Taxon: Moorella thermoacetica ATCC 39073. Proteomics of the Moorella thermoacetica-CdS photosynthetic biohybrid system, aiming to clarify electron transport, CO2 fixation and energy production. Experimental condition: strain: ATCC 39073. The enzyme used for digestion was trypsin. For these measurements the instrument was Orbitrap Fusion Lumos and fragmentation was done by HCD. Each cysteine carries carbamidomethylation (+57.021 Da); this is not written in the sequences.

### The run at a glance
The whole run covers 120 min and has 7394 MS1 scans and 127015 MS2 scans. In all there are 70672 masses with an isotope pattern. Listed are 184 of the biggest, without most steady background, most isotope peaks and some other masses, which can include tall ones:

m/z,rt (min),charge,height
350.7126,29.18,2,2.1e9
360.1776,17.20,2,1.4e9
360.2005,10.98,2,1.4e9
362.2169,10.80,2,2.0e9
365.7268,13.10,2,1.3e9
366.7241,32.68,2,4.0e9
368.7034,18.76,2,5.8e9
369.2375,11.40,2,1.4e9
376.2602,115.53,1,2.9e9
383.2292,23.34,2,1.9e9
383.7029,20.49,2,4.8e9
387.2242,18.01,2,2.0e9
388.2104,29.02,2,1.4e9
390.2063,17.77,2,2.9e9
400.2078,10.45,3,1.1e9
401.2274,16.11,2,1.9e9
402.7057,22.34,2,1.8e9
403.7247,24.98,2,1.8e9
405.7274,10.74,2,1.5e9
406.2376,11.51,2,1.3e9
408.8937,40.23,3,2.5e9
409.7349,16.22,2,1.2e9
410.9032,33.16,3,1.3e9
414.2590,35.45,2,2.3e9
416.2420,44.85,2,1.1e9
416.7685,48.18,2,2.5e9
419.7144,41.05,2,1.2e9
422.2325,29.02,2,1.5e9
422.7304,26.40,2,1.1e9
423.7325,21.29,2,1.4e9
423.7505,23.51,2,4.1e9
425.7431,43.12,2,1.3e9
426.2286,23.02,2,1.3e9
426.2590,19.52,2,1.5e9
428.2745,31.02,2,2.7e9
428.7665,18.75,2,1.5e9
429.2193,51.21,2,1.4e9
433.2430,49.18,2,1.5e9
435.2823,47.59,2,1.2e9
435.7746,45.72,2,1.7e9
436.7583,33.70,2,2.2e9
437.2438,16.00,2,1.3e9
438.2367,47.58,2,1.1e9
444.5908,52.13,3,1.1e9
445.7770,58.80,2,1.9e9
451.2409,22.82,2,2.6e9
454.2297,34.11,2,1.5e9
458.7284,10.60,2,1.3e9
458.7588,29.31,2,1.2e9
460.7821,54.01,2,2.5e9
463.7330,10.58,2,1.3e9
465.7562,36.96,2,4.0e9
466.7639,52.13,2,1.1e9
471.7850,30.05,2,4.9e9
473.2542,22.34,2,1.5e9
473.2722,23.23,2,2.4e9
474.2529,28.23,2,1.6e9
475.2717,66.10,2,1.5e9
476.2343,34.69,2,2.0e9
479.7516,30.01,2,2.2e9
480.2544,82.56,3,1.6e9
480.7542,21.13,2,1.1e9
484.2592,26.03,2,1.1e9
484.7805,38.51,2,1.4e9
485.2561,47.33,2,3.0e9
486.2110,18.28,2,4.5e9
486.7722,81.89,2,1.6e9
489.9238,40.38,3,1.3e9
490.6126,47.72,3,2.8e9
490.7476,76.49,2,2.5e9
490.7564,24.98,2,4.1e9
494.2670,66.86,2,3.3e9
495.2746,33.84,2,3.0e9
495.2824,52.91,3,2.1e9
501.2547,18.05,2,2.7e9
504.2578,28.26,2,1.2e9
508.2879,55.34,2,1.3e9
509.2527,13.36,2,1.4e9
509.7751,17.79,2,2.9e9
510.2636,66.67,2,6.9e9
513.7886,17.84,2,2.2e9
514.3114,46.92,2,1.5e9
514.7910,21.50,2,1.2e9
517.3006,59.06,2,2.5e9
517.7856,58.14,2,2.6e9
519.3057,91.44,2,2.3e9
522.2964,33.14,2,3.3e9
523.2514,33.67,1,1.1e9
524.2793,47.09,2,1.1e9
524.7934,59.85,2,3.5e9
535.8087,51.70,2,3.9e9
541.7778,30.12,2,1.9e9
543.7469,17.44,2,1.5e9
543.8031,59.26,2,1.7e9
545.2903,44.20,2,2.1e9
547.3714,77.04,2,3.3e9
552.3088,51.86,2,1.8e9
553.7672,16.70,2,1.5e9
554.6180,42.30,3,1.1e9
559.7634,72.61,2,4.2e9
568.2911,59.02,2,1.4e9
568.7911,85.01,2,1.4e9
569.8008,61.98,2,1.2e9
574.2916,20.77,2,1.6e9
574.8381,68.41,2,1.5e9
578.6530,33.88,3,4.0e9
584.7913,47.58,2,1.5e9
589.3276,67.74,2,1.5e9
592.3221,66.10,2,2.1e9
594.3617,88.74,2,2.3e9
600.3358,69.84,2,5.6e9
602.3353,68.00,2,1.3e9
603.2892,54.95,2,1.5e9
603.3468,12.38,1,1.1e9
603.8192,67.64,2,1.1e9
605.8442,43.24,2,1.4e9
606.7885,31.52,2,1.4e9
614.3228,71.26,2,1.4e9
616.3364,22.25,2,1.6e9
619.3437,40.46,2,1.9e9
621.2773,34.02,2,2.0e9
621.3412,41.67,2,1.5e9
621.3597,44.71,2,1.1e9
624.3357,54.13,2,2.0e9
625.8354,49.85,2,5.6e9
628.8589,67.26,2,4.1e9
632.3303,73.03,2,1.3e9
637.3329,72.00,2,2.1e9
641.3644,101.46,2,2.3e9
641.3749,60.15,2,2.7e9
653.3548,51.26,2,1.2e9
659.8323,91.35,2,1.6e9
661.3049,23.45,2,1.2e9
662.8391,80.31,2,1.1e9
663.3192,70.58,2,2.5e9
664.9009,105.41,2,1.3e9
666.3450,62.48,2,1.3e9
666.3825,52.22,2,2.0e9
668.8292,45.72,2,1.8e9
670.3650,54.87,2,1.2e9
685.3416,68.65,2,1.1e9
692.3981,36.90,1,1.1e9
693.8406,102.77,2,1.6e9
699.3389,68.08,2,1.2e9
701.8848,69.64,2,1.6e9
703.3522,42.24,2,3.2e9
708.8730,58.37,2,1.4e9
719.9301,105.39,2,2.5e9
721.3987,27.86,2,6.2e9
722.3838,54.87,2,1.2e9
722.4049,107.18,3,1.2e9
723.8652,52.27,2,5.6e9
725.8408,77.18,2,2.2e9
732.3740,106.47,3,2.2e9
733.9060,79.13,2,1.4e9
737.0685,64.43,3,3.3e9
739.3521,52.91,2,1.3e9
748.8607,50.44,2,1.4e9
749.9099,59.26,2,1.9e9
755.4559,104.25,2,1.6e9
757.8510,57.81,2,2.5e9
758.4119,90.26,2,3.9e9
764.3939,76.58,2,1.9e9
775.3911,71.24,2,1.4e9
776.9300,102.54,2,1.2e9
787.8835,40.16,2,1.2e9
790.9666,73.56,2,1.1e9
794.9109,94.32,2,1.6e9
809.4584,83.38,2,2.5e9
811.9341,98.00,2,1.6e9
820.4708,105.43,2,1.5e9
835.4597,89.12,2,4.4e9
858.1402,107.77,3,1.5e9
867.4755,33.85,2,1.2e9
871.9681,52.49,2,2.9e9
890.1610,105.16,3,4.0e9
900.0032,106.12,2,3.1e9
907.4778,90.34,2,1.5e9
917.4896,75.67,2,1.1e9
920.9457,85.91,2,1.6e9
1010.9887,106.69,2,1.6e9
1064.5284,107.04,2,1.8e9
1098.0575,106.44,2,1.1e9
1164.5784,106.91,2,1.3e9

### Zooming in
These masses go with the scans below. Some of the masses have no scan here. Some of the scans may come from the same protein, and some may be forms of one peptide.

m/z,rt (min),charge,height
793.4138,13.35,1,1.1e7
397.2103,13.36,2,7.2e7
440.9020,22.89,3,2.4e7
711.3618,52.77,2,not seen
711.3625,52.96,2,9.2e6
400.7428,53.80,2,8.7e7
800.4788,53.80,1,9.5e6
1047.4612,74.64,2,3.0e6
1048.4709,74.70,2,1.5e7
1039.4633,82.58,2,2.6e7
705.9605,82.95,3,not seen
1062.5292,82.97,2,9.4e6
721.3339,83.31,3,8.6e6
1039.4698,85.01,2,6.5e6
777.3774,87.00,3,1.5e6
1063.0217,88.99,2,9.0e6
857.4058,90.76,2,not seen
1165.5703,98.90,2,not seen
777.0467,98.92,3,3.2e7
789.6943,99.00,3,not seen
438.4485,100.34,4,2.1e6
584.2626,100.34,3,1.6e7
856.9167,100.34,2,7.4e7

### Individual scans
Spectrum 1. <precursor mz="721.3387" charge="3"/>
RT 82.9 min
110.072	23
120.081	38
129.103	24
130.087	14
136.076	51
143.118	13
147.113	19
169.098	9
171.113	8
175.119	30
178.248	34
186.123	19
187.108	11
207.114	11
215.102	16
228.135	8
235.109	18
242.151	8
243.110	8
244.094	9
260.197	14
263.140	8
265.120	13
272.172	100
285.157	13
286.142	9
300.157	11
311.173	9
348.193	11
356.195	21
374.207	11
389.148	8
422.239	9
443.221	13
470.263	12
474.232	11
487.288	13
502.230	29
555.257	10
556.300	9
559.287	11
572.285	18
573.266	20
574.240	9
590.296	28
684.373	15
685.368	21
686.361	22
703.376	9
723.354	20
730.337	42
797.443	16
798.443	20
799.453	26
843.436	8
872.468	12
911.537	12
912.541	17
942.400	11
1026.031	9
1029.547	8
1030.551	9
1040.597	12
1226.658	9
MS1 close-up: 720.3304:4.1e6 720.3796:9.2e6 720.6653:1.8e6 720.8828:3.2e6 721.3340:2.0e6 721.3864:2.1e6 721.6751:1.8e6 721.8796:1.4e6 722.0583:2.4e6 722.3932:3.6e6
Fragment annotation: 147.11 is y1 | 260.20 is y2 | 843.44 is y7 | 730.34 is y13++ | 129.10 is y1-H2O | 130.09 is y1-NH3 | 120.08 is imm. F
Assignment: FNGGVIDPPSAPEPLDEELK with a calcium ion in place of two protons (+37.947 Da); the site is not settled 40%
Source protein: Methionine--tRNA ligase (metG, Q2RMF2), if the peptide is right

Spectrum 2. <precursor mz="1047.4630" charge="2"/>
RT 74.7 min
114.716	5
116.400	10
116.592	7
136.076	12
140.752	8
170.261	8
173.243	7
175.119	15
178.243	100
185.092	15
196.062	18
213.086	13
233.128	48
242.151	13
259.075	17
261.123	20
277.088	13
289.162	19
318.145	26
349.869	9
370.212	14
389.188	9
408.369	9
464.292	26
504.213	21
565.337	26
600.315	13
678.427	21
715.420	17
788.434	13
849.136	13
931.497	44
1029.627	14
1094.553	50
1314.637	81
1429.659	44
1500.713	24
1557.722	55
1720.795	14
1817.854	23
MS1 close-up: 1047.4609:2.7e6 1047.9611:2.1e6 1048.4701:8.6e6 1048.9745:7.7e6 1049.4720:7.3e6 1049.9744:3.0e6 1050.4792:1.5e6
Fragment annotation: 175.12 is y1 | 289.16 is y2 | 715.42 is y6 | 931.50 is y8 | 1094.55 is y9 | 1314.64 is y11 | 1429.66 is y12 | 1500.71 is y13 | 1557.72 is y14 | 1720.80 is y15 | 1817.85 is y16 | 277.09 is b2 | 213.09 is b2-CH4SO | 259.08 is b2-H2O | 233.13 is int PY-CO | 261.12 is int PY | 318.15 is int PYG | 389.19 is int PYGA | 504.21 is int PYGAD | 136.08 is imm. Y
Assignment: EM(ox)PYGADGYYSEEALINR 99%
Source protein: Methionine--tRNA ligase (metG, Q2RMF2)

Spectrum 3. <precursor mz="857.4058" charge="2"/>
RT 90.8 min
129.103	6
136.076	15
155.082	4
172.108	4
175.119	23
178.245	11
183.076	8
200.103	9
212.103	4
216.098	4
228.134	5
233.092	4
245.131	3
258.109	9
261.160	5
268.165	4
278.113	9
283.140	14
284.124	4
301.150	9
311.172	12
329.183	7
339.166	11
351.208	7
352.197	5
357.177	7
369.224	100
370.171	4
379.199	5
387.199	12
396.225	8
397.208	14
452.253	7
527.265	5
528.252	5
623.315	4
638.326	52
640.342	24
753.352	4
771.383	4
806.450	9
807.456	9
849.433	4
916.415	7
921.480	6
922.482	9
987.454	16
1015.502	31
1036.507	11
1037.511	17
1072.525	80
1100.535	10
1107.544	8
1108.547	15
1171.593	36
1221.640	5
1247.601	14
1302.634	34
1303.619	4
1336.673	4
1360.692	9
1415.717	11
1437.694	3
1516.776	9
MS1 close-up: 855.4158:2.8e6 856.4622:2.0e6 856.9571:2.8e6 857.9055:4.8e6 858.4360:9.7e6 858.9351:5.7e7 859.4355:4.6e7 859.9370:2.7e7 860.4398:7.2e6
Fragment annotation: 175.12 is y1 | 806.45 is y7 | 921.48 is y8 | 1036.51 is y9 | 1107.54 is y10 | 278.11 is b2 | 136.08 is imm. Y
Assignment: YNTDLAN(deam)DFGNLLSR 65%
Source protein: Methionine--tRNA ligase (metG, Q2RMF2), if the peptide is right

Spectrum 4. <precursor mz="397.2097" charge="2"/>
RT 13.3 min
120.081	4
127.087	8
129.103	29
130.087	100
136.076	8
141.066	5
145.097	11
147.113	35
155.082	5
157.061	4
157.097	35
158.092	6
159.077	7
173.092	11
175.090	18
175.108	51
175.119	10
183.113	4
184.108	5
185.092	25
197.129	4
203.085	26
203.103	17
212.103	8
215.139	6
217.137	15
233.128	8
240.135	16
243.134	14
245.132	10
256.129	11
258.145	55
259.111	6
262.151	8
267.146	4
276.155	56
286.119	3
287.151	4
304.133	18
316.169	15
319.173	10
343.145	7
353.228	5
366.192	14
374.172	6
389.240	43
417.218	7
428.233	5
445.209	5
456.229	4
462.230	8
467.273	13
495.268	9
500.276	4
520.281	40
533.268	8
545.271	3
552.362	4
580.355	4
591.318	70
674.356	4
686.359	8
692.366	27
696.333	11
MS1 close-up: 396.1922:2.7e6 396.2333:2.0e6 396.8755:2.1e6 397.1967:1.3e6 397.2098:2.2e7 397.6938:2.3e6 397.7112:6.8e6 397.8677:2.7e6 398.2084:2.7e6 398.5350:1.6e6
Fragment annotation: 147.11 is y1 | 276.16 is y2 | 389.24 is y3 | 520.28 is y4 | 591.32 is y5 | 692.37 is y6 | 203.10 is b2 | 129.10 is y1-H2O | 130.09 is y1-NH3 | 258.15 is y2-H2O | 674.36 is y6-H2O | 185.09 is b2-H2O | 256.13 is b3-H2O | 175.11 is a2 | 145.10 is int TA-CO | 155.08 is int TA-H2O | 173.09 is int TA | 175.09 is int AM-CO | 203.09 is int AM | 215.14 is int IE-CO | 217.14 is int MI-CO | 243.13 is int IE | 245.13 is int MI | 304.13 is int TAM | 316.17 is int AMI | 374.17 is int MIE | 417.22 is int TAMI | 445.21 is int AMIE
Assignment: TTAMIEK 99%
Source protein: Methionine--tRNA ligase (metG, Q2RMF2)

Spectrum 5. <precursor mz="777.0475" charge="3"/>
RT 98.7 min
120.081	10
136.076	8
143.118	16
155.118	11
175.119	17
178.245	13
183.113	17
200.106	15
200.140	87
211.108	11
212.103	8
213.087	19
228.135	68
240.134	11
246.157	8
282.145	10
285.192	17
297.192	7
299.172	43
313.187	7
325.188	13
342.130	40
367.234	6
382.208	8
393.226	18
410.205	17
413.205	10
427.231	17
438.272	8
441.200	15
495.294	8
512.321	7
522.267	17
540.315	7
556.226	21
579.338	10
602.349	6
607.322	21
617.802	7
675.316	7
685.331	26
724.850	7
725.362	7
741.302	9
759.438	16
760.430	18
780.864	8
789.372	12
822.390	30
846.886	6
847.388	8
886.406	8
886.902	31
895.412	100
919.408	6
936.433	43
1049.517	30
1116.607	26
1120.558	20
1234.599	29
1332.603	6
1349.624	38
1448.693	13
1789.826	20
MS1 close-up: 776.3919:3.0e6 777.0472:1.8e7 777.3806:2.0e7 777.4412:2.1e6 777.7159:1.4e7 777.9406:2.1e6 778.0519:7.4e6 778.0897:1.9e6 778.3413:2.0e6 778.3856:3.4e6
Fragment annotation: 175.12 is y1 | 246.16 is y2 | 393.23 is y3 | 522.27 is y4 | 685.33 is y5 | 822.39 is y6 | 936.43 is y7 | 1049.52 is y8 | 1120.56 is y9 | 1234.60 is y10 | 617.80 is y10++ | 1349.62 is y11 | 675.32 is y11++ | 1448.69 is y12 | 724.85 is y12++ | 789.37 is y13++ | 846.89 is y14++ | 1789.83 is y15 | 895.41 is y15++ | 228.14 is b2 | 299.17 is b3 | 427.23 is b5 | 540.32 is b6 | 919.41 is y7-NH3 | 1332.60 is y11-NH3 | 780.86 is y13-NH3++ | 886.41 is y15-H2O++ | 886.90 is y15-NH3++ | 211.11 is b2-NH3 | 282.15 is b3-NH3 | 410.21 is b5-NH3 | 200.14 is a2 | 512.32 is a6 | 213.09 is int PD | 313.19 is int LAAG | 342.13 is int PDE | 441.20 is int PDEV | 556.23 is int PDEVD | 120.08 is imm. F | 136.08 is imm. Y | 847.39 is y14++ iso1
Assignment: NLAAGIPDEVDNALNHYEFAR 99%
Source protein: Methionine--tRNA ligase (metG, Q2RMF2)
Another precursor seems to contribute: IPGGLPAIIDPSTFR [z=2] - 325.19 is b4 | 438.27 is b5 | 607.32 is y5 | 1116.61 is y10

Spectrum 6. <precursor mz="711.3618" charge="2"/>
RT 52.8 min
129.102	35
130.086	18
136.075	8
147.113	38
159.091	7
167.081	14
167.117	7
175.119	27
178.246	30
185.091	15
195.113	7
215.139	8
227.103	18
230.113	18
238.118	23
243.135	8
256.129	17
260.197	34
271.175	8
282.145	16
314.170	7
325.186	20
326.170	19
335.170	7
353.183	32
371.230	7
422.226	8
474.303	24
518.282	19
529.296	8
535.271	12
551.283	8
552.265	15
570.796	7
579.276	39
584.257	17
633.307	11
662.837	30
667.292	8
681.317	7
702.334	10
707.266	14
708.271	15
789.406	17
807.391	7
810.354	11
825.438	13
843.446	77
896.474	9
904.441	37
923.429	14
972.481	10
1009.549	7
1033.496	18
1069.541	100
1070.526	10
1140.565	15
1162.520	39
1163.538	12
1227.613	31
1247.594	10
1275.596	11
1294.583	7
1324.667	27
Fragment annotation: 147.11 is y1 | 260.20 is y2 | 518.28 is y4 | 633.31 is y5 | 843.45 is y7 | 422.23 is y7++ | 972.48 is y8 | 1069.54 is y9 | 535.27 is y9++ | 1140.57 is y10 | 570.80 is y10++ | 1227.61 is y11 | 1324.67 is y12 | 662.84 is y12++ | 195.11 is b2 | 282.15 is b3 | 353.18 is b4 | 579.28 is b6 | 789.41 is b8 | 904.44 is b9 | 1033.50 is b10 | 1162.52 is b11 | 1275.60 is b12 | 129.10 is y1-H2O | 130.09 is y1-NH3 | 371.23 is y3-H2O | 825.44 is y7-H2O | 335.17 is b4-H2O | 167.12 is a2 | 325.19 is a4 | 551.28 is a6 | 167.08 is int PS-H2O | 185.09 is int PS | 215.14 is int EL-CO | 227.10 is int PE | 238.12 is int PSA-H2O | 243.14 is int EL | 256.13 is int PSA | 326.17 is int PLD | 552.27 is int PEPLD | 584.26 is int PLDEE
Assignment: PPSAPEPLDEELK 99%
Source protein: Methionine--tRNA ligase (metG, Q2RMF2)

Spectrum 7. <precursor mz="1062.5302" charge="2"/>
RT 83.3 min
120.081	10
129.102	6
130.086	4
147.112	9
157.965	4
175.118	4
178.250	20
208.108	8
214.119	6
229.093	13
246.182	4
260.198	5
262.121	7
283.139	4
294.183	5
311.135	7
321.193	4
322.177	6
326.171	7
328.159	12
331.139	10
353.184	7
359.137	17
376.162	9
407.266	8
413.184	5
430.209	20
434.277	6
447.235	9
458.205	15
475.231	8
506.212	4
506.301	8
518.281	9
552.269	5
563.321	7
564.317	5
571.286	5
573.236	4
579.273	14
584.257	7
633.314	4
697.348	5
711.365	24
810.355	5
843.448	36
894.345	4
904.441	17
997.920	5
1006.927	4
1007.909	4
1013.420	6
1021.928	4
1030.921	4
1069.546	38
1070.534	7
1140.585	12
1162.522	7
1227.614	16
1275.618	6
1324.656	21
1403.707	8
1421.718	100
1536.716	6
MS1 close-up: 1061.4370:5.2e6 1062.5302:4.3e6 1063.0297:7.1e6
Against scan 6, the neutral mass is about 702.34 Da heavier. Recurring here: that scan's y2, y4, y5, y7, y9, y10, y11 and y12.
Fragment annotation: 147.11 is y1 | 260.20 is y2 | 518.28 is y4 | 633.31 is y5 | 843.45 is y7 | 1069.55 is y9 | 1140.59 is y10 | 1227.61 is y11 | 1324.66 is y12 | 1421.72 is y13 | 711.37 is y13++ | 262.12 is b2 | 376.16 is b4 | 475.23 is b5 | 129.10 is y1-H2O | 130.09 is y1-NH3 | 1403.71 is y13-H2O | 359.14 is b4-NH3 | 458.21 is b5-NH3 | 571.29 is b6-NH3 | 447.24 is a5 | 214.12 is int GGV | 229.09 is int NGG | 326.17 is int IDP | 353.18 is int PPSA | 552.27 is int PEPLD | 584.26 is int PLDEE | 120.08 is imm. F
Assignment: FNGGVIDPPSAPEPLDEELK 99%
Source protein: Methionine--tRNA ligase (metG, Q2RMF2)

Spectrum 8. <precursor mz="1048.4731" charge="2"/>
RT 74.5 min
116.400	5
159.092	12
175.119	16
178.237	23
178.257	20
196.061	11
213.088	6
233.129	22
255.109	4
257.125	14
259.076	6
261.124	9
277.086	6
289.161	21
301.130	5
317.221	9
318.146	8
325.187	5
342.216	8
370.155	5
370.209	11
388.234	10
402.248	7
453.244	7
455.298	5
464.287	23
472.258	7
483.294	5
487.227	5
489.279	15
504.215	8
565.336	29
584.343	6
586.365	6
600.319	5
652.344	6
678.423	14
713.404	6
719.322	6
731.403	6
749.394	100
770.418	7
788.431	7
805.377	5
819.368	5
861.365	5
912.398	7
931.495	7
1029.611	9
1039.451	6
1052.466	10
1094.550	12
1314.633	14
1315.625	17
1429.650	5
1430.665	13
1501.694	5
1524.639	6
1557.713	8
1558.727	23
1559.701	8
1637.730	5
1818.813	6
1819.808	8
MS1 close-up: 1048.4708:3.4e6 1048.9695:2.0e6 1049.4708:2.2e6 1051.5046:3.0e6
Fragment annotation: 175.12 is y1 | 289.16 is y2 | 402.25 is y3 | 586.37 is y5 | 931.50 is y8 | 1094.55 is y9 | 1314.63 is y11 | 1429.65 is y12 | 1557.71 is y14 | 277.09 is b2 | 213.09 is b2-CH4SO | 259.08 is b2-H2O | 1430.67 is y12 iso1 | 1558.73 is y14 iso1
Assignment: EM(ox)PYGADGYYSEEALINR via the M+2 peak 90%
Source protein: Methionine--tRNA ligase (metG, Q2RMF2)

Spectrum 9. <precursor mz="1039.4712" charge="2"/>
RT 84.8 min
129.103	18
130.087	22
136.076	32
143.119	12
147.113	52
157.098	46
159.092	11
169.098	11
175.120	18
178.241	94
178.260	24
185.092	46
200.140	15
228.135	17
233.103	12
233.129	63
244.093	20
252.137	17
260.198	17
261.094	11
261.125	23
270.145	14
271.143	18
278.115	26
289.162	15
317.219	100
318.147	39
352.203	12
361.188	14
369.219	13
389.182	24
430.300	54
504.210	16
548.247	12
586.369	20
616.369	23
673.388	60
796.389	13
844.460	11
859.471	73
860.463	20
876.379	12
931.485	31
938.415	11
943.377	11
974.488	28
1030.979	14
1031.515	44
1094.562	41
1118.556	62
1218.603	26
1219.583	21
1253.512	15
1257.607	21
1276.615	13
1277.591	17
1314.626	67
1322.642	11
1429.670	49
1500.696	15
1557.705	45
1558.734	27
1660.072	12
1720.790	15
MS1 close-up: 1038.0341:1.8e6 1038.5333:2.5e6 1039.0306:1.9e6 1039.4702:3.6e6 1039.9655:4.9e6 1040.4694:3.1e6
Relative to scan 2, this peptide measures about 15.98 Da lighter. Shared peaks include that scan's y2, y8, y9, y11, y12, y13, y14 and y15.
Fragment annotation: 175.12 is y1 | 289.16 is y2 | 586.37 is y5 | 844.46 is y7 | 931.49 is y8 | 1094.56 is y9 | 1257.61 is y10 | 1314.63 is y11 | 1429.67 is y12 | 1500.70 is y13 | 1557.71 is y14 | 1720.79 is y15 | 261.09 is b2 | 244.09 is int GAD | 318.15 is int PYG | 389.18 is int PYGA | 504.21 is int PYGAD | 136.08 is imm. Y
Assignment: EMPYGADGYYSEEALINR 90%
Source protein: Methionine--tRNA ligase (metG, Q2RMF2)

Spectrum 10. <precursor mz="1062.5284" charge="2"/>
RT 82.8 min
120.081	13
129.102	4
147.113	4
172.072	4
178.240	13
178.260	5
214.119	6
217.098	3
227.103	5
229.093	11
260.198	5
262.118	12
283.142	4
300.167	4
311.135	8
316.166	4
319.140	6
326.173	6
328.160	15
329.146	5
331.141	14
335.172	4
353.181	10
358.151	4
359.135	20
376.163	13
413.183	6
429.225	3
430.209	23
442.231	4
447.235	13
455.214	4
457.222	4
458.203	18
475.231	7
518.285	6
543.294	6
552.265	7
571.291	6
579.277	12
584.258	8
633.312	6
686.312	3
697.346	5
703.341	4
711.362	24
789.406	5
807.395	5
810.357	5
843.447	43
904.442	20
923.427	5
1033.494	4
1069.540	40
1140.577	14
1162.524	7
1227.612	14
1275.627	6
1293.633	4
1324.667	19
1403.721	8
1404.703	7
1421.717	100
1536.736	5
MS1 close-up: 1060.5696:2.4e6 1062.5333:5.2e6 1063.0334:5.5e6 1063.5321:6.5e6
The same precursor as scan 7 and at about the same time. Shared peaks include scan 7's y5, y7, y9, y10, y11, y12, y13 and y13++.
Fragment annotation: 147.11 is y1 | 260.20 is y2 | 518.29 is y4 | 633.31 is y5 | 843.45 is y7 | 1069.54 is y9 | 1140.58 is y10 | 1227.61 is y11 | 1324.67 is y12 | 1421.72 is y13 | 711.36 is y13++ | 1536.74 is y14 | 262.12 is b2 | 319.14 is b3 | 376.16 is b4 | 475.23 is b5 | 703.34 is b7 | 129.10 is y1-H2O | 1403.72 is y13-H2O | 1404.70 is y13-NH3 | 358.15 is b4-H2O | 359.14 is b4-NH3 | 457.22 is b5-H2O | 458.20 is b5-NH3 | 571.29 is b6-NH3 | 686.31 is b7-NH3 | 447.24 is a5 | 172.07 is int NG | 214.12 is int GGV | 227.10 is int PE | 229.09 is int NGG | 326.17 is int IDP | 328.16 is int NGGV | 353.18 is int PPSA | 455.21 is int EPLD | 552.27 is int PEPLD | 579.28 is int PPSAPE | 584.26 is int PLDEE | 120.08 is imm. F
Assignment: FNGGVIDPPSAPEPLDEELK 98%
Source protein: Methionine--tRNA ligase (metG, Q2RMF2)

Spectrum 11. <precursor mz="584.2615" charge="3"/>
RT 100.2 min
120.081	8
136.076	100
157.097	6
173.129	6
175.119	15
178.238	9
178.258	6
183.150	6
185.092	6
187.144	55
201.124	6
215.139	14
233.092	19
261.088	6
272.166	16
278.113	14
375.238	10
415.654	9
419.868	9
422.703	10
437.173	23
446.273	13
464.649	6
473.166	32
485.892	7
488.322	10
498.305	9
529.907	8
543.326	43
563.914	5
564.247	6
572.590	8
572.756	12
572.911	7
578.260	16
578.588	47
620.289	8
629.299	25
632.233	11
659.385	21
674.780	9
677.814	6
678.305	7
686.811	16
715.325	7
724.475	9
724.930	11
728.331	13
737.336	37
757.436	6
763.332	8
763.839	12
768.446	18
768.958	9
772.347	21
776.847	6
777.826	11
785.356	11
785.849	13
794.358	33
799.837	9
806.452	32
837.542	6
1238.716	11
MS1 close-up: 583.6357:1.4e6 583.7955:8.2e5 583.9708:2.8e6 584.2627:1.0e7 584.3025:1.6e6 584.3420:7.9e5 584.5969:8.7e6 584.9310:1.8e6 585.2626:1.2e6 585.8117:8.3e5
Fragment annotation: 175.12 is y1 | 375.24 is y3 | 488.32 is y4 | 659.39 is y6 | 806.45 is y7 | 572.76 is y10++ | 629.30 is y11++ | 686.81 is y12++ | 737.34 is y13++ | 794.36 is y14++ | 529.91 is y14+++ | 278.11 is b2 | 678.31 is b6 | 564.25 is y10-NH3++ | 620.29 is y11-H2O++ | 677.81 is y12-H2O++ | 728.33 is y13-H2O++ | 785.36 is y14-H2O++ | 785.85 is y14-NH3++ | 261.09 is b2-NH3 | 578.26 is prec-H2O+++ | 578.59 is prec-NH3+++ | 173.13 is int LS-CO | 201.12 is int LS | 120.08 is imm. F | 136.08 is imm. Y
Assignment: YNTDLANDFGNLLSR with a calcium ion in place of two protons (+37.947 Da); the site is not settled 90%
Source protein: Methionine--tRNA ligase (metG, Q2RMF2)

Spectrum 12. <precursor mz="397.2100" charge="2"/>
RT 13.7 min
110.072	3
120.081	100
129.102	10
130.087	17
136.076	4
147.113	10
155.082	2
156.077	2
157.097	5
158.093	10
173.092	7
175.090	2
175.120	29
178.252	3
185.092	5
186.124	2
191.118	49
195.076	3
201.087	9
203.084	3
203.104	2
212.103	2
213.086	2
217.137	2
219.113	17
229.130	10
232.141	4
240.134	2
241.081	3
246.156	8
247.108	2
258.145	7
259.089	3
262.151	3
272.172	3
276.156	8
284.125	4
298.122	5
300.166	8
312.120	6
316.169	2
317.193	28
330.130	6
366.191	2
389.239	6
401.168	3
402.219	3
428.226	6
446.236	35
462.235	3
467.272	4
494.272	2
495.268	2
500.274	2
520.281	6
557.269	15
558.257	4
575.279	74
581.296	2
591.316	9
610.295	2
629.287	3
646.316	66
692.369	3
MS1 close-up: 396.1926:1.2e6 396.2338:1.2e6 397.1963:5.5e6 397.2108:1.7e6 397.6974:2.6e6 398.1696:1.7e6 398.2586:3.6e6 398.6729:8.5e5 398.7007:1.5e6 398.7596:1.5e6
The same precursor as scan 4 and at about the same time. The peaks in common include that scan's b2, y1, y2, y3, y4, y5 and y6.
Fragment annotation: 147.11 is y1 | 276.16 is y2 | 389.24 is y3 | 520.28 is y4 | 591.32 is y5 | 692.37 is y6 | 203.10 is b2 | 129.10 is y1-H2O | 130.09 is y1-NH3 | 258.15 is y2-H2O | 185.09 is b2-H2O | 629.29 is b6-H2O
Assignment: TTAMIEK 90%
Source protein: Methionine--tRNA ligase (metG, Q2RMF2)

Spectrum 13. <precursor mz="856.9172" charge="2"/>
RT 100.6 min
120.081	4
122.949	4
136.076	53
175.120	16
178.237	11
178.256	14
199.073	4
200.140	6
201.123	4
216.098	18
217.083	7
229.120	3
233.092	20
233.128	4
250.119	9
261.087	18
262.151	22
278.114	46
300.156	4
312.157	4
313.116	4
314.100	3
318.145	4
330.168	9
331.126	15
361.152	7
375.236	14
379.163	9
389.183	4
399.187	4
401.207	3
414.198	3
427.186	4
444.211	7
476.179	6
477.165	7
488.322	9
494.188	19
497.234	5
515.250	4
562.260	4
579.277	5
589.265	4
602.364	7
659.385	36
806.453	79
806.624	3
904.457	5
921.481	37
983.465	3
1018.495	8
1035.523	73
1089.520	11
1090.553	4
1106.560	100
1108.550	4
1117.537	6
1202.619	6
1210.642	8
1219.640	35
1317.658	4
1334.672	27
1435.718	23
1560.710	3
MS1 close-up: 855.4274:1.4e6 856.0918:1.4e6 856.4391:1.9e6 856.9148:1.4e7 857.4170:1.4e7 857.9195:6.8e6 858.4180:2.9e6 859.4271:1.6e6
Relative to scan 11, the neutral mass is about 37.94 Da lighter. The peaks in common include scan 11's b2, y1, y3, y4, y6 and y7.
Fragment annotation: 175.12 is y1 | 262.15 is y2 | 375.24 is y3 | 488.32 is y4 | 602.36 is y5 | 659.39 is y6 | 806.45 is y7 | 921.48 is y8 | 1035.52 is y9 | 1106.56 is y10 | 1219.64 is y11 | 1334.67 is y12 | 1435.72 is y13 | 278.11 is b2 | 379.16 is b3 | 494.19 is b4 | 904.46 is y8-NH3 | 1018.50 is y9-NH3 | 1202.62 is y11-NH3 | 261.09 is b2-NH3 | 361.15 is b3-H2O | 476.18 is b4-H2O | 477.17 is b4-NH3 | 589.27 is b5-H2O | 250.12 is a2 | 199.07 is int TD-H2O | 201.12 is int LS | 216.10 is int NT | 217.08 is int TD | 229.12 is int DL | 300.16 is int DLA | 312.16 is int TDL-H2O | 313.12 is int NTD-H2O | 330.17 is int TDL | 331.13 is int NTD | 401.21 is int TDLA | 414.20 is int DLAN | 444.21 is int NTDL | 120.08 is imm. F | 136.08 is imm. Y
Assignment: YNTDLANDFGNLLSR 99%
Source protein: Methionine--tRNA ligase (metG, Q2RMF2)

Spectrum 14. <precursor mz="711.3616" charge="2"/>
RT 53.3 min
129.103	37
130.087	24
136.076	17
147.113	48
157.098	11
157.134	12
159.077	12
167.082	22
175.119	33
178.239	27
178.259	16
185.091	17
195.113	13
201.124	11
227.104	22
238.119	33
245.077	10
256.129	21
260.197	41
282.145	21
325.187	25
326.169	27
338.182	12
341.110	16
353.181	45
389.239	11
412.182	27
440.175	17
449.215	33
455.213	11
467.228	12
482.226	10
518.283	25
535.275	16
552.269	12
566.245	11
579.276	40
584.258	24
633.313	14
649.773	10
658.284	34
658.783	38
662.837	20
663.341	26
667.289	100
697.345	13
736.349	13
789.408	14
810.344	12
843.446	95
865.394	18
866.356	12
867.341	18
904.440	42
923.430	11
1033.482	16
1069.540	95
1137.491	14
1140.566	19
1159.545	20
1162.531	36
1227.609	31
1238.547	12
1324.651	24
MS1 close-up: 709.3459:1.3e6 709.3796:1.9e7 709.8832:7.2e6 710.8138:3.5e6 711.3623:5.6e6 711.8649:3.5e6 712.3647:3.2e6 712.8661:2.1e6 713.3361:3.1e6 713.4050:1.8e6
The same precursor as scan 6 and at about the same time. The peaks in common include scan 6's y5, y7, y9, y9++, y10, y11, y12 and y12++.
Fragment annotation: 147.11 is y1 | 260.20 is y2 | 389.24 is y3 | 518.28 is y4 | 633.31 is y5 | 843.45 is y7 | 1069.54 is y9 | 535.28 is y9++ | 1140.57 is y10 | 1227.61 is y11 | 1324.65 is y12 | 662.84 is y12++ | 195.11 is b2 | 282.15 is b3 | 353.18 is b4 | 579.28 is b6 | 789.41 is b8 | 904.44 is b9 | 1033.48 is b10 | 1162.53 is b11 | 129.10 is y1-H2O | 130.09 is y1-NH3 | 325.19 is a4 | 157.10 is int PS-CO | 159.08 is int SA | 167.08 is int PS-H2O | 185.09 is int PS | 227.10 is int PE | 238.12 is int PSA-H2O | 245.08 is int DE | 256.13 is int PSA | 326.17 is int PLD | 455.21 is int EPLD | 482.23 is int PSAPE | 552.27 is int PEPLD | 584.26 is int PLDEE | 663.34 is y12++ iso1
Assignment: PPSAPEPLDEELK 99%
Source protein: Methionine--tRNA ligase (metG, Q2RMF2)

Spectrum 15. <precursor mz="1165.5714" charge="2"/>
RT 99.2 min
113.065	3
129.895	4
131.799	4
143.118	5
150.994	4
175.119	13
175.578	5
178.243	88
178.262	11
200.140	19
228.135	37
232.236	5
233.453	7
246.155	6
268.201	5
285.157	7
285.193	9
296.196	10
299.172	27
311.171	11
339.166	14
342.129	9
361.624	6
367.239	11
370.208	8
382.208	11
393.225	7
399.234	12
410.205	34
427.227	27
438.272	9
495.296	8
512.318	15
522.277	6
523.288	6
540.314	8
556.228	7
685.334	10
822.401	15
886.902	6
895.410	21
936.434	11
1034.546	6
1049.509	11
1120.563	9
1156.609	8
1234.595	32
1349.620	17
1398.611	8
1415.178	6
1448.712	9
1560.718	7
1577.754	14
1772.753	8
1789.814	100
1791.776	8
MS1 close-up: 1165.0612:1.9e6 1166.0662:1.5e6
Fragment annotation: 175.12 is y1 | 246.16 is y2 | 393.23 is y3 | 522.28 is y4 | 685.33 is y5 | 822.40 is y6 | 936.43 is y7 | 1049.51 is y8 | 1120.56 is y9 | 1234.60 is y10 | 1349.62 is y11 | 1448.71 is y12 | 1577.75 is y13 | 1789.81 is y15 | 895.41 is y15++ | 228.14 is b2 | 299.17 is b3 | 370.21 is b4 | 427.23 is b5 | 540.31 is b6 | 1560.72 is y13-NH3 | 886.90 is y15-NH3++ | 410.21 is b5-NH3 | 523.29 is b6-NH3 | 200.14 is a2 | 399.23 is a5 | 512.32 is a6 | 342.13 is int PDE | 556.23 is int PDEVD
Assignment: NLAAGIPDEVDNALNHYEFAR via the M+1 peak 99%
Source protein: Methionine--tRNA ligase (metG, Q2RMF2)

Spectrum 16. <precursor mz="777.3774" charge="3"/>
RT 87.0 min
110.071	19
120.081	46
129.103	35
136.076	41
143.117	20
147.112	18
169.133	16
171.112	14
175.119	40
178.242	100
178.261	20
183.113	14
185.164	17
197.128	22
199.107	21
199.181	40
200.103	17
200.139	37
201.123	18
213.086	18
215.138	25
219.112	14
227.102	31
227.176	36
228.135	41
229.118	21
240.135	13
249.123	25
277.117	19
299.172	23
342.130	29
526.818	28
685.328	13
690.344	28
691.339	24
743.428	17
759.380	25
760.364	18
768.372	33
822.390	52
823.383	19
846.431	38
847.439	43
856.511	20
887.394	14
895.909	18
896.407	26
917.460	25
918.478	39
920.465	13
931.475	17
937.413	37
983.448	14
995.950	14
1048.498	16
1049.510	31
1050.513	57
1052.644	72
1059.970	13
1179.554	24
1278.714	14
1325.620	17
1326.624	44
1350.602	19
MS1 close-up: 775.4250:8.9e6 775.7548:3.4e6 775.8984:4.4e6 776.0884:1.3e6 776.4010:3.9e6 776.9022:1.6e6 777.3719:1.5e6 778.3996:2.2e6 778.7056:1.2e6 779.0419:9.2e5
Against scan 5, the neutral mass is about 0.99 Da heavier. Recurring here: scan 5's b2, b3, y1, y5 and y6. Shifted by that mass, divided by the ion's charge: that scan's y7 to 937.41, y8 to 1050.51, y11 to 1350.60, y15++ to 895.91.
Fragment annotation: 175.12 is y1 | 685.33 is y5 | 822.39 is y6 | 937.41 is y7 | 1050.51 is y8 | 1350.60 is y11 | 895.91 is y15++ | 228.14 is b2 | 299.17 is b3 | 823.38 is b16++ | 887.39 is y15-NH3++ | 896.41 is b17-NH3++ | 200.14 is a2 | 200.10 is int AAG | 342.13 is int PDE | 110.07 is imm. H | 120.08 is imm. F | 136.08 is imm. Y
Assignment: NLAAGIPDEVDNALN(deam)HYEFAR 90%
Source protein: Methionine--tRNA ligase (metG, Q2RMF2)

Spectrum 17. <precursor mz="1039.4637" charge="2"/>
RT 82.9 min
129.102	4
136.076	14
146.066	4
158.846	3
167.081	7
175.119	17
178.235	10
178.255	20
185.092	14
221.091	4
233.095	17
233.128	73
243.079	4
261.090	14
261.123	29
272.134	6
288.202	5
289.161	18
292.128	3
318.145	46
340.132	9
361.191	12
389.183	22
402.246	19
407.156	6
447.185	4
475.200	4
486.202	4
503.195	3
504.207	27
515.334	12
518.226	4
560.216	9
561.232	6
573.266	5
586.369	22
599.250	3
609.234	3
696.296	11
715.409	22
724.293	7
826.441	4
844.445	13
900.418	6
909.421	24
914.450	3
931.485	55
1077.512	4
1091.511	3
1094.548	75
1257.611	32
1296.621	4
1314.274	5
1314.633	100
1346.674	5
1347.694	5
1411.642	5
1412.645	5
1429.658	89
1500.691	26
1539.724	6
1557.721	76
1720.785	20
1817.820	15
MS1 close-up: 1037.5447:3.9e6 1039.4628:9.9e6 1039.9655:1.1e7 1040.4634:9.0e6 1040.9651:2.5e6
The same precursor as scan 9, but 2 min earlier. Recurring here: scan 9's y8, y9, y10, y11, y12, y13, y14 and y15.
Fragment annotation: 175.12 is y1 | 289.16 is y2 | 402.25 is y3 | 515.33 is y4 | 586.37 is y5 | 715.41 is y6 | 844.45 is y7 | 931.49 is y8 | 1094.55 is y9 | 1257.61 is y10 | 1314.63 is y11 | 1429.66 is y12 | 1500.69 is y13 | 1557.72 is y14 | 1720.79 is y15 | 1817.82 is y16 | 909.42 is y16++ | 261.09 is b2 | 272.13 is y2-NH3 | 826.44 is y7-H2O | 914.45 is y8-NH3 | 1077.51 is y9-NH3 | 1296.62 is y11-H2O | 1411.64 is y12-H2O | 1412.65 is y12-NH3 | 1539.72 is y14-H2O | 900.42 is y16-H2O++ | 243.08 is b2-H2O | 340.13 is b3-H2O | 503.20 is b4-H2O | 560.22 is b5-H2O | 233.10 is a2 | 221.09 is int YG | 233.13 is int PY-CO | 261.12 is int PY | 292.13 is int YGA | 318.15 is int PYG | 389.18 is int PYGA | 407.16 is int YGAD | 504.21 is int PYGAD | 561.23 is int PYGADG | 136.08 is imm. Y
Assignment: EMPYGADGYYSEEALINR 99%
Source protein: Methionine--tRNA ligase (metG, Q2RMF2)

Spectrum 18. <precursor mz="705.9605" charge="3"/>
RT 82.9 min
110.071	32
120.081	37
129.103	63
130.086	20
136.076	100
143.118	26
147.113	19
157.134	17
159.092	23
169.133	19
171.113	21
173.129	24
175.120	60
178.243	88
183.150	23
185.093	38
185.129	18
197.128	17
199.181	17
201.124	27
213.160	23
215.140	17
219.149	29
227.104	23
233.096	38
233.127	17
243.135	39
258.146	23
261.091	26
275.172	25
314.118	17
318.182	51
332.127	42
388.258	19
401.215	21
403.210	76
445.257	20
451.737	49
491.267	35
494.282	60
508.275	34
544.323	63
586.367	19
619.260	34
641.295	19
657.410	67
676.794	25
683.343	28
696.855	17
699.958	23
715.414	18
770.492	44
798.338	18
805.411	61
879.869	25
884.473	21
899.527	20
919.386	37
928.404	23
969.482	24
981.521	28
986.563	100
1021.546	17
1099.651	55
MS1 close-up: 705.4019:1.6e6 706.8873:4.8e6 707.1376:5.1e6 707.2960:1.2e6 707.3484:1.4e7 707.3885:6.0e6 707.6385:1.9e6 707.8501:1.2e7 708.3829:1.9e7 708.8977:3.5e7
Fragment annotation: 175.12 is y1 | 586.37 is y5 | 715.41 is y6 | 798.34 is y14++ | 879.87 is y15++ | 928.40 is y16++ | 261.09 is b2 | 919.39 is y16-H2O++ | 233.10 is a2 | 699.96 is prec-H2O+++ | 136.08 is imm. Y
Assignment: EMPYGADGYYSEEALINR + a calcium ion in place of two protons (+37.947 Da) (site open) 40%
Source protein: Methionine--tRNA ligase (metG, Q2RMF2), if the peptide is right

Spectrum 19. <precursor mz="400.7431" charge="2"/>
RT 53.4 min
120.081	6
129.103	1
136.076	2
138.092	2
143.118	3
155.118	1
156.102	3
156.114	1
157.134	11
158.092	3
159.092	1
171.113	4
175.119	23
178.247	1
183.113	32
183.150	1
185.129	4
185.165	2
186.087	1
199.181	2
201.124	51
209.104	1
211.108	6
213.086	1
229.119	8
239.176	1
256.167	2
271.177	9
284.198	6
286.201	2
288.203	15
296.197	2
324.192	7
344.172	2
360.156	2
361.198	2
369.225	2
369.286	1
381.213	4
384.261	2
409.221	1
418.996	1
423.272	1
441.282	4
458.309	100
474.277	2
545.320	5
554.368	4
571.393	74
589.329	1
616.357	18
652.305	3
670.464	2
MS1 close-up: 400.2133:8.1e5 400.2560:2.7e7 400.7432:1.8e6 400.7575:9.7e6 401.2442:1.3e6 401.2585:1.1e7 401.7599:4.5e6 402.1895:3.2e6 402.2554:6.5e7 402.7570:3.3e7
Fragment annotation: 175.12 is y1 | 361.20 is y2 | 545.32 is y4 | 616.36 is y5 | 185.13 is b2 | 256.17 is b3 | 158.09 is y1-NH3 | 344.17 is y2-NH3 | 157.13 is a2 | 159.09 is imm. W
Assignment: ALAAIWR 99%
Source protein: Methionine--tRNA ligase (metG, Q2RMF2)

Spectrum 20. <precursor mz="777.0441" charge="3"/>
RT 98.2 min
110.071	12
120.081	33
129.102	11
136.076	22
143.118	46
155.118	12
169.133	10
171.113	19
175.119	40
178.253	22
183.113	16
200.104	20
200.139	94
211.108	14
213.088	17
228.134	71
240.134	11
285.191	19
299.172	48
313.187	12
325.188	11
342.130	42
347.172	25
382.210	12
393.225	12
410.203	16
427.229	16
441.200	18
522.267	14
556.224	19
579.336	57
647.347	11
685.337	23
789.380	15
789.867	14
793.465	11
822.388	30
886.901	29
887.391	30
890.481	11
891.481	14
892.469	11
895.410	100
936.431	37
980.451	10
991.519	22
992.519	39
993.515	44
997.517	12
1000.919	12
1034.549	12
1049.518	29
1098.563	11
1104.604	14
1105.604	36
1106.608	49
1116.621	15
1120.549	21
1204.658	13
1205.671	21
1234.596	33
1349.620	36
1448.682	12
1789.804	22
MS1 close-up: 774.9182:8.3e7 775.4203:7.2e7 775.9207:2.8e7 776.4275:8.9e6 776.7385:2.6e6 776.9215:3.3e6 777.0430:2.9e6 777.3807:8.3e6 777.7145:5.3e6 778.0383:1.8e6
Same precursor as scan 5. Shared peaks include that scan's y8, y9, y10, y11, y12, y13++, y15 and y15++.
Fragment annotation: 175.12 is y1 | 393.23 is y3 | 522.27 is y4 | 685.34 is y5 | 822.39 is y6 | 936.43 is y7 | 1049.52 is y8 | 1120.55 is y9 | 1234.60 is y10 | 1349.62 is y11 | 1448.68 is y12 | 789.38 is y13++ | 1789.80 is y15 | 895.41 is y15++ | 980.45 is y17++ | 228.13 is b2 | 299.17 is b3 | 427.23 is b5 | 886.90 is y15-NH3++ | 211.11 is b2-NH3 | 410.20 is b5-NH3 | 200.14 is a2 | 143.12 is int GI-CO | 171.11 is int GI | 200.10 is int AAG | 213.09 is int PD | 313.19 is int LAAG | 342.13 is int PDE | 441.20 is int PDEV | 556.22 is int PDEVD | 110.07 is imm. H | 120.08 is imm. F | 136.08 is imm. Y
Assignment: NLAAGIPDEVDNALNHYEFAR 99%
Source protein: Methionine--tRNA ligase (metG, Q2RMF2)

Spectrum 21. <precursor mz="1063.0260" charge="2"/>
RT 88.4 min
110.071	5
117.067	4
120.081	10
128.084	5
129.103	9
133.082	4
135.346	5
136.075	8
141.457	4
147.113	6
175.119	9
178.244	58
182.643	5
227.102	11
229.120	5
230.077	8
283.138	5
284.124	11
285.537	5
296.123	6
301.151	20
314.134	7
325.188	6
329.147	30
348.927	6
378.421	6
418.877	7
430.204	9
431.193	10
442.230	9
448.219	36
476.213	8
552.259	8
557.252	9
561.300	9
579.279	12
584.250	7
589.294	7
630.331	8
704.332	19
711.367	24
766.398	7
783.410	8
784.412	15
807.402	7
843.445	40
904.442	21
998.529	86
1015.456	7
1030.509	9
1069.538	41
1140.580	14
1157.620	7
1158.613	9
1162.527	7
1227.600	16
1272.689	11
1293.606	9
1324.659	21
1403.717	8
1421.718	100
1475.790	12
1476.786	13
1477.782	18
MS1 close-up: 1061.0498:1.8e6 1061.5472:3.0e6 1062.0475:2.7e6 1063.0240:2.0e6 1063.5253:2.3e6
Compared with scan 7, this peptide measures about 0.99 Da heavier. Recurring here: that scan's y1, y7, y9, y10, y11, y12, y13 and y13++. Shifted by that mass: that scan's b5 to 476.21.
Fragment annotation: 147.11 is y1 | 843.45 is y7 | 1069.54 is y9 | 1140.58 is y10 | 1227.60 is y11 | 1324.66 is y12 | 1421.72 is y13 | 711.37 is y13++ | 476.21 is b5 | 589.29 is b6 | 704.33 is b7 | 129.10 is y1-H2O | 1403.72 is y13-H2O | 448.22 is a5 | 561.30 is a6 | 230.08 is int N(deam)GG | 329.15 is int N(deam)GGV | 579.28 is int PPSAPE | 120.08 is imm. F
Assignment: FN(deam)GGVIDPPSAPEPLDEELK 85%
Source protein: Methionine--tRNA ligase (metG, Q2RMF2)

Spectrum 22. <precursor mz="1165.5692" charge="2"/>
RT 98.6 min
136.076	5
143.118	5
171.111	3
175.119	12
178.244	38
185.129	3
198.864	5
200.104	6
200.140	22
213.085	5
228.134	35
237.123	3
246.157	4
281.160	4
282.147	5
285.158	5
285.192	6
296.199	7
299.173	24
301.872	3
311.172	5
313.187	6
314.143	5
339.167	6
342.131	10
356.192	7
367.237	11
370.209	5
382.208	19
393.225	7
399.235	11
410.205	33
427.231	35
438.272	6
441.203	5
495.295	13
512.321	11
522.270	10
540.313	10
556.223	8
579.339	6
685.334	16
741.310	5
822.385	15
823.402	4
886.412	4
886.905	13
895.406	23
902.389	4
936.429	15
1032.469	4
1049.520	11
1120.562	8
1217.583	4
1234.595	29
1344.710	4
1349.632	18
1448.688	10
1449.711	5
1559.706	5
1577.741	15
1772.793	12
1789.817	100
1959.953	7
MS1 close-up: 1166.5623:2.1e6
Fragment annotation: 175.12 is y1 | 246.16 is y2 | 393.23 is y3 | 522.27 is y4 | 685.33 is y5 | 822.39 is y6 | 936.43 is y7 | 1049.52 is y8 | 1120.56 is y9 | 1234.60 is y10 | 1349.63 is y11 | 1448.69 is y12 | 1577.74 is y13 | 1789.82 is y15 | 895.41 is y15++ | 1959.95 is y17 | 228.13 is b2 | 299.17 is b3 | 370.21 is b4 | 427.23 is b5 | 540.31 is b6 | 1217.58 is y10-NH3 | 1559.71 is y13-H2O | 1772.79 is y15-NH3 | 886.41 is y15-H2O++ | 886.91 is y15-NH3++ | 281.16 is b3-H2O | 282.15 is b3-NH3 | 410.21 is b5-NH3 | 200.14 is a2 | 399.24 is a5 | 512.32 is a6 | 185.13 is int LA | 200.10 is int AAG | 313.19 is int LAAG | 342.13 is int PDE | 556.22 is int PDEVD | 136.08 is imm. Y
Assignment: NLAAGIPDEVDNALNHYEFAR via the M+1 peak 99%
Source protein: Methionine--tRNA ligase (metG, Q2RMF2)

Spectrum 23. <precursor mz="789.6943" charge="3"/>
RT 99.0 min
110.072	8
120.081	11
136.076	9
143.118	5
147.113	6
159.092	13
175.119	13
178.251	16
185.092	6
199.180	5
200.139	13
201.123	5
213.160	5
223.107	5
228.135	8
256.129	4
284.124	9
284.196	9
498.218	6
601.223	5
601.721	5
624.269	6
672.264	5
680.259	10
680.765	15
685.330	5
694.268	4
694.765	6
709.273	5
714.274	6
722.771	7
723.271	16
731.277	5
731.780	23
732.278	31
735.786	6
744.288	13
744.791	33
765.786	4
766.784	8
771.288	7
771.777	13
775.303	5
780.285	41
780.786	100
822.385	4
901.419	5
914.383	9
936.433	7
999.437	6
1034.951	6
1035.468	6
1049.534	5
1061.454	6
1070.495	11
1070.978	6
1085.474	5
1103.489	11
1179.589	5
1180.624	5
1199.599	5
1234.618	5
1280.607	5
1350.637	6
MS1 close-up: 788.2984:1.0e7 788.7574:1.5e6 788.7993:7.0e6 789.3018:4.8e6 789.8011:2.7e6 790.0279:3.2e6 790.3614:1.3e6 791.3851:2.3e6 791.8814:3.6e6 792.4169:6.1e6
Relative to scan 5, this peptide measures about 37.94 Da heavier. Recurring here: that scan's b2, y1, y5, y6, y7, y8 and y10. Shifted by that mass, divided by the ion's charge: that scan's y15++ to 914.38.
Fragment annotation: 175.12 is y1 | 685.33 is y5 | 822.39 is y6 | 936.43 is y7 | 1049.53 is y8 | 1234.62 is y10 | 914.38 is y15++ | 999.44 is y17++ | 1034.95 is y18++ | 1070.50 is y19++ | 228.14 is b2 | 1061.45 is b19++ | 200.14 is a2 | 110.07 is imm. H | 120.08 is imm. F | 136.08 is imm. Y
Assignment: NLAAGIPDEVDNALNHYEFAR + a calcium ion in place of two protons (+37.947 Da) (site open) 90%
Source protein: Methionine--tRNA ligase (metG, Q2RMF2)

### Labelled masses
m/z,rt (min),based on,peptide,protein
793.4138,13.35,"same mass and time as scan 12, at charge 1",TTAMIEK,metG
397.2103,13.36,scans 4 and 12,TTAMIEK,metG
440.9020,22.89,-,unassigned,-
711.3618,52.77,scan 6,PPSAPEPLDEELK,metG
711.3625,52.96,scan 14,PPSAPEPLDEELK,metG
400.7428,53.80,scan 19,ALAAIWR,metG
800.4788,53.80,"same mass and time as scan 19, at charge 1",ALAAIWR,metG
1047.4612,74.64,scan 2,EM(ox)PYGADGYYSEEALINR,metG
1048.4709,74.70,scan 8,EM(ox)PYGADGYYSEEALINR via the M+2 peak,metG
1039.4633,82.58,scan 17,EMPYGADGYYSEEALINR,metG
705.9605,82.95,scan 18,EMPYGADGYYSEEALINR with a calcium ion in place of two protons (+37.947 Da); the site is not settled (only a guess),"metG, if the peptide is right"
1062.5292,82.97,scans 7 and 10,FNGGVIDPPSAPEPLDEELK,metG
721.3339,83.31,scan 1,FNGGVIDPPSAPEPLDEELK with a calcium ion in place of two protons (+37.947 Da) (unlocalised) (only a guess),"metG, if the peptide is right"
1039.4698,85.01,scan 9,EMPYGADGYYSEEALINR,metG
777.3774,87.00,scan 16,NLAAGIPDEVDNALN(deam)HYEFAR,metG
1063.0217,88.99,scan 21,FN(deam)GGVIDPPSAPEPLDEELK,metG
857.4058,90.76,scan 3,YNTDLAN(deam)DFGNLLSR (uncertain),"metG, if the peptide is right"
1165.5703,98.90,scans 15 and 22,NLAAGIPDEVDNALNHYEFAR via the M+1 peak,metG
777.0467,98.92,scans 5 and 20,NLAAGIPDEVDNALNHYEFAR,metG
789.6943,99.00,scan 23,"NLAAGIPDEVDNALNHYEFAR and a calcium ion in place of two protons (+37.947 Da), position not fixed by the fragments",metG
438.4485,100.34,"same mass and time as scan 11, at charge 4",YNTDLANDFGNLLSR with a calcium ion in place of two protons (+37.947 Da) (unlocalised),metG
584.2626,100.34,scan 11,"YNTDLANDFGNLLSR plus a calcium ion in place of two protons (+37.947 Da), site not determined",metG
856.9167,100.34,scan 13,YNTDLANDFGNLLSR,metG

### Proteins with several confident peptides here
- Scans 2, 4, 5, 6, 7, 8, 9, 10, 11, 12, 13, 14, 15, 16, 17, 19, 20, 21, 22 and 23: 7 peptides of Methionine--tRNA ligase (metG, Q2RMF2). These scans cover residues 327-414 of its 651 residues. Scans 1, 3 and 18 may belong here too.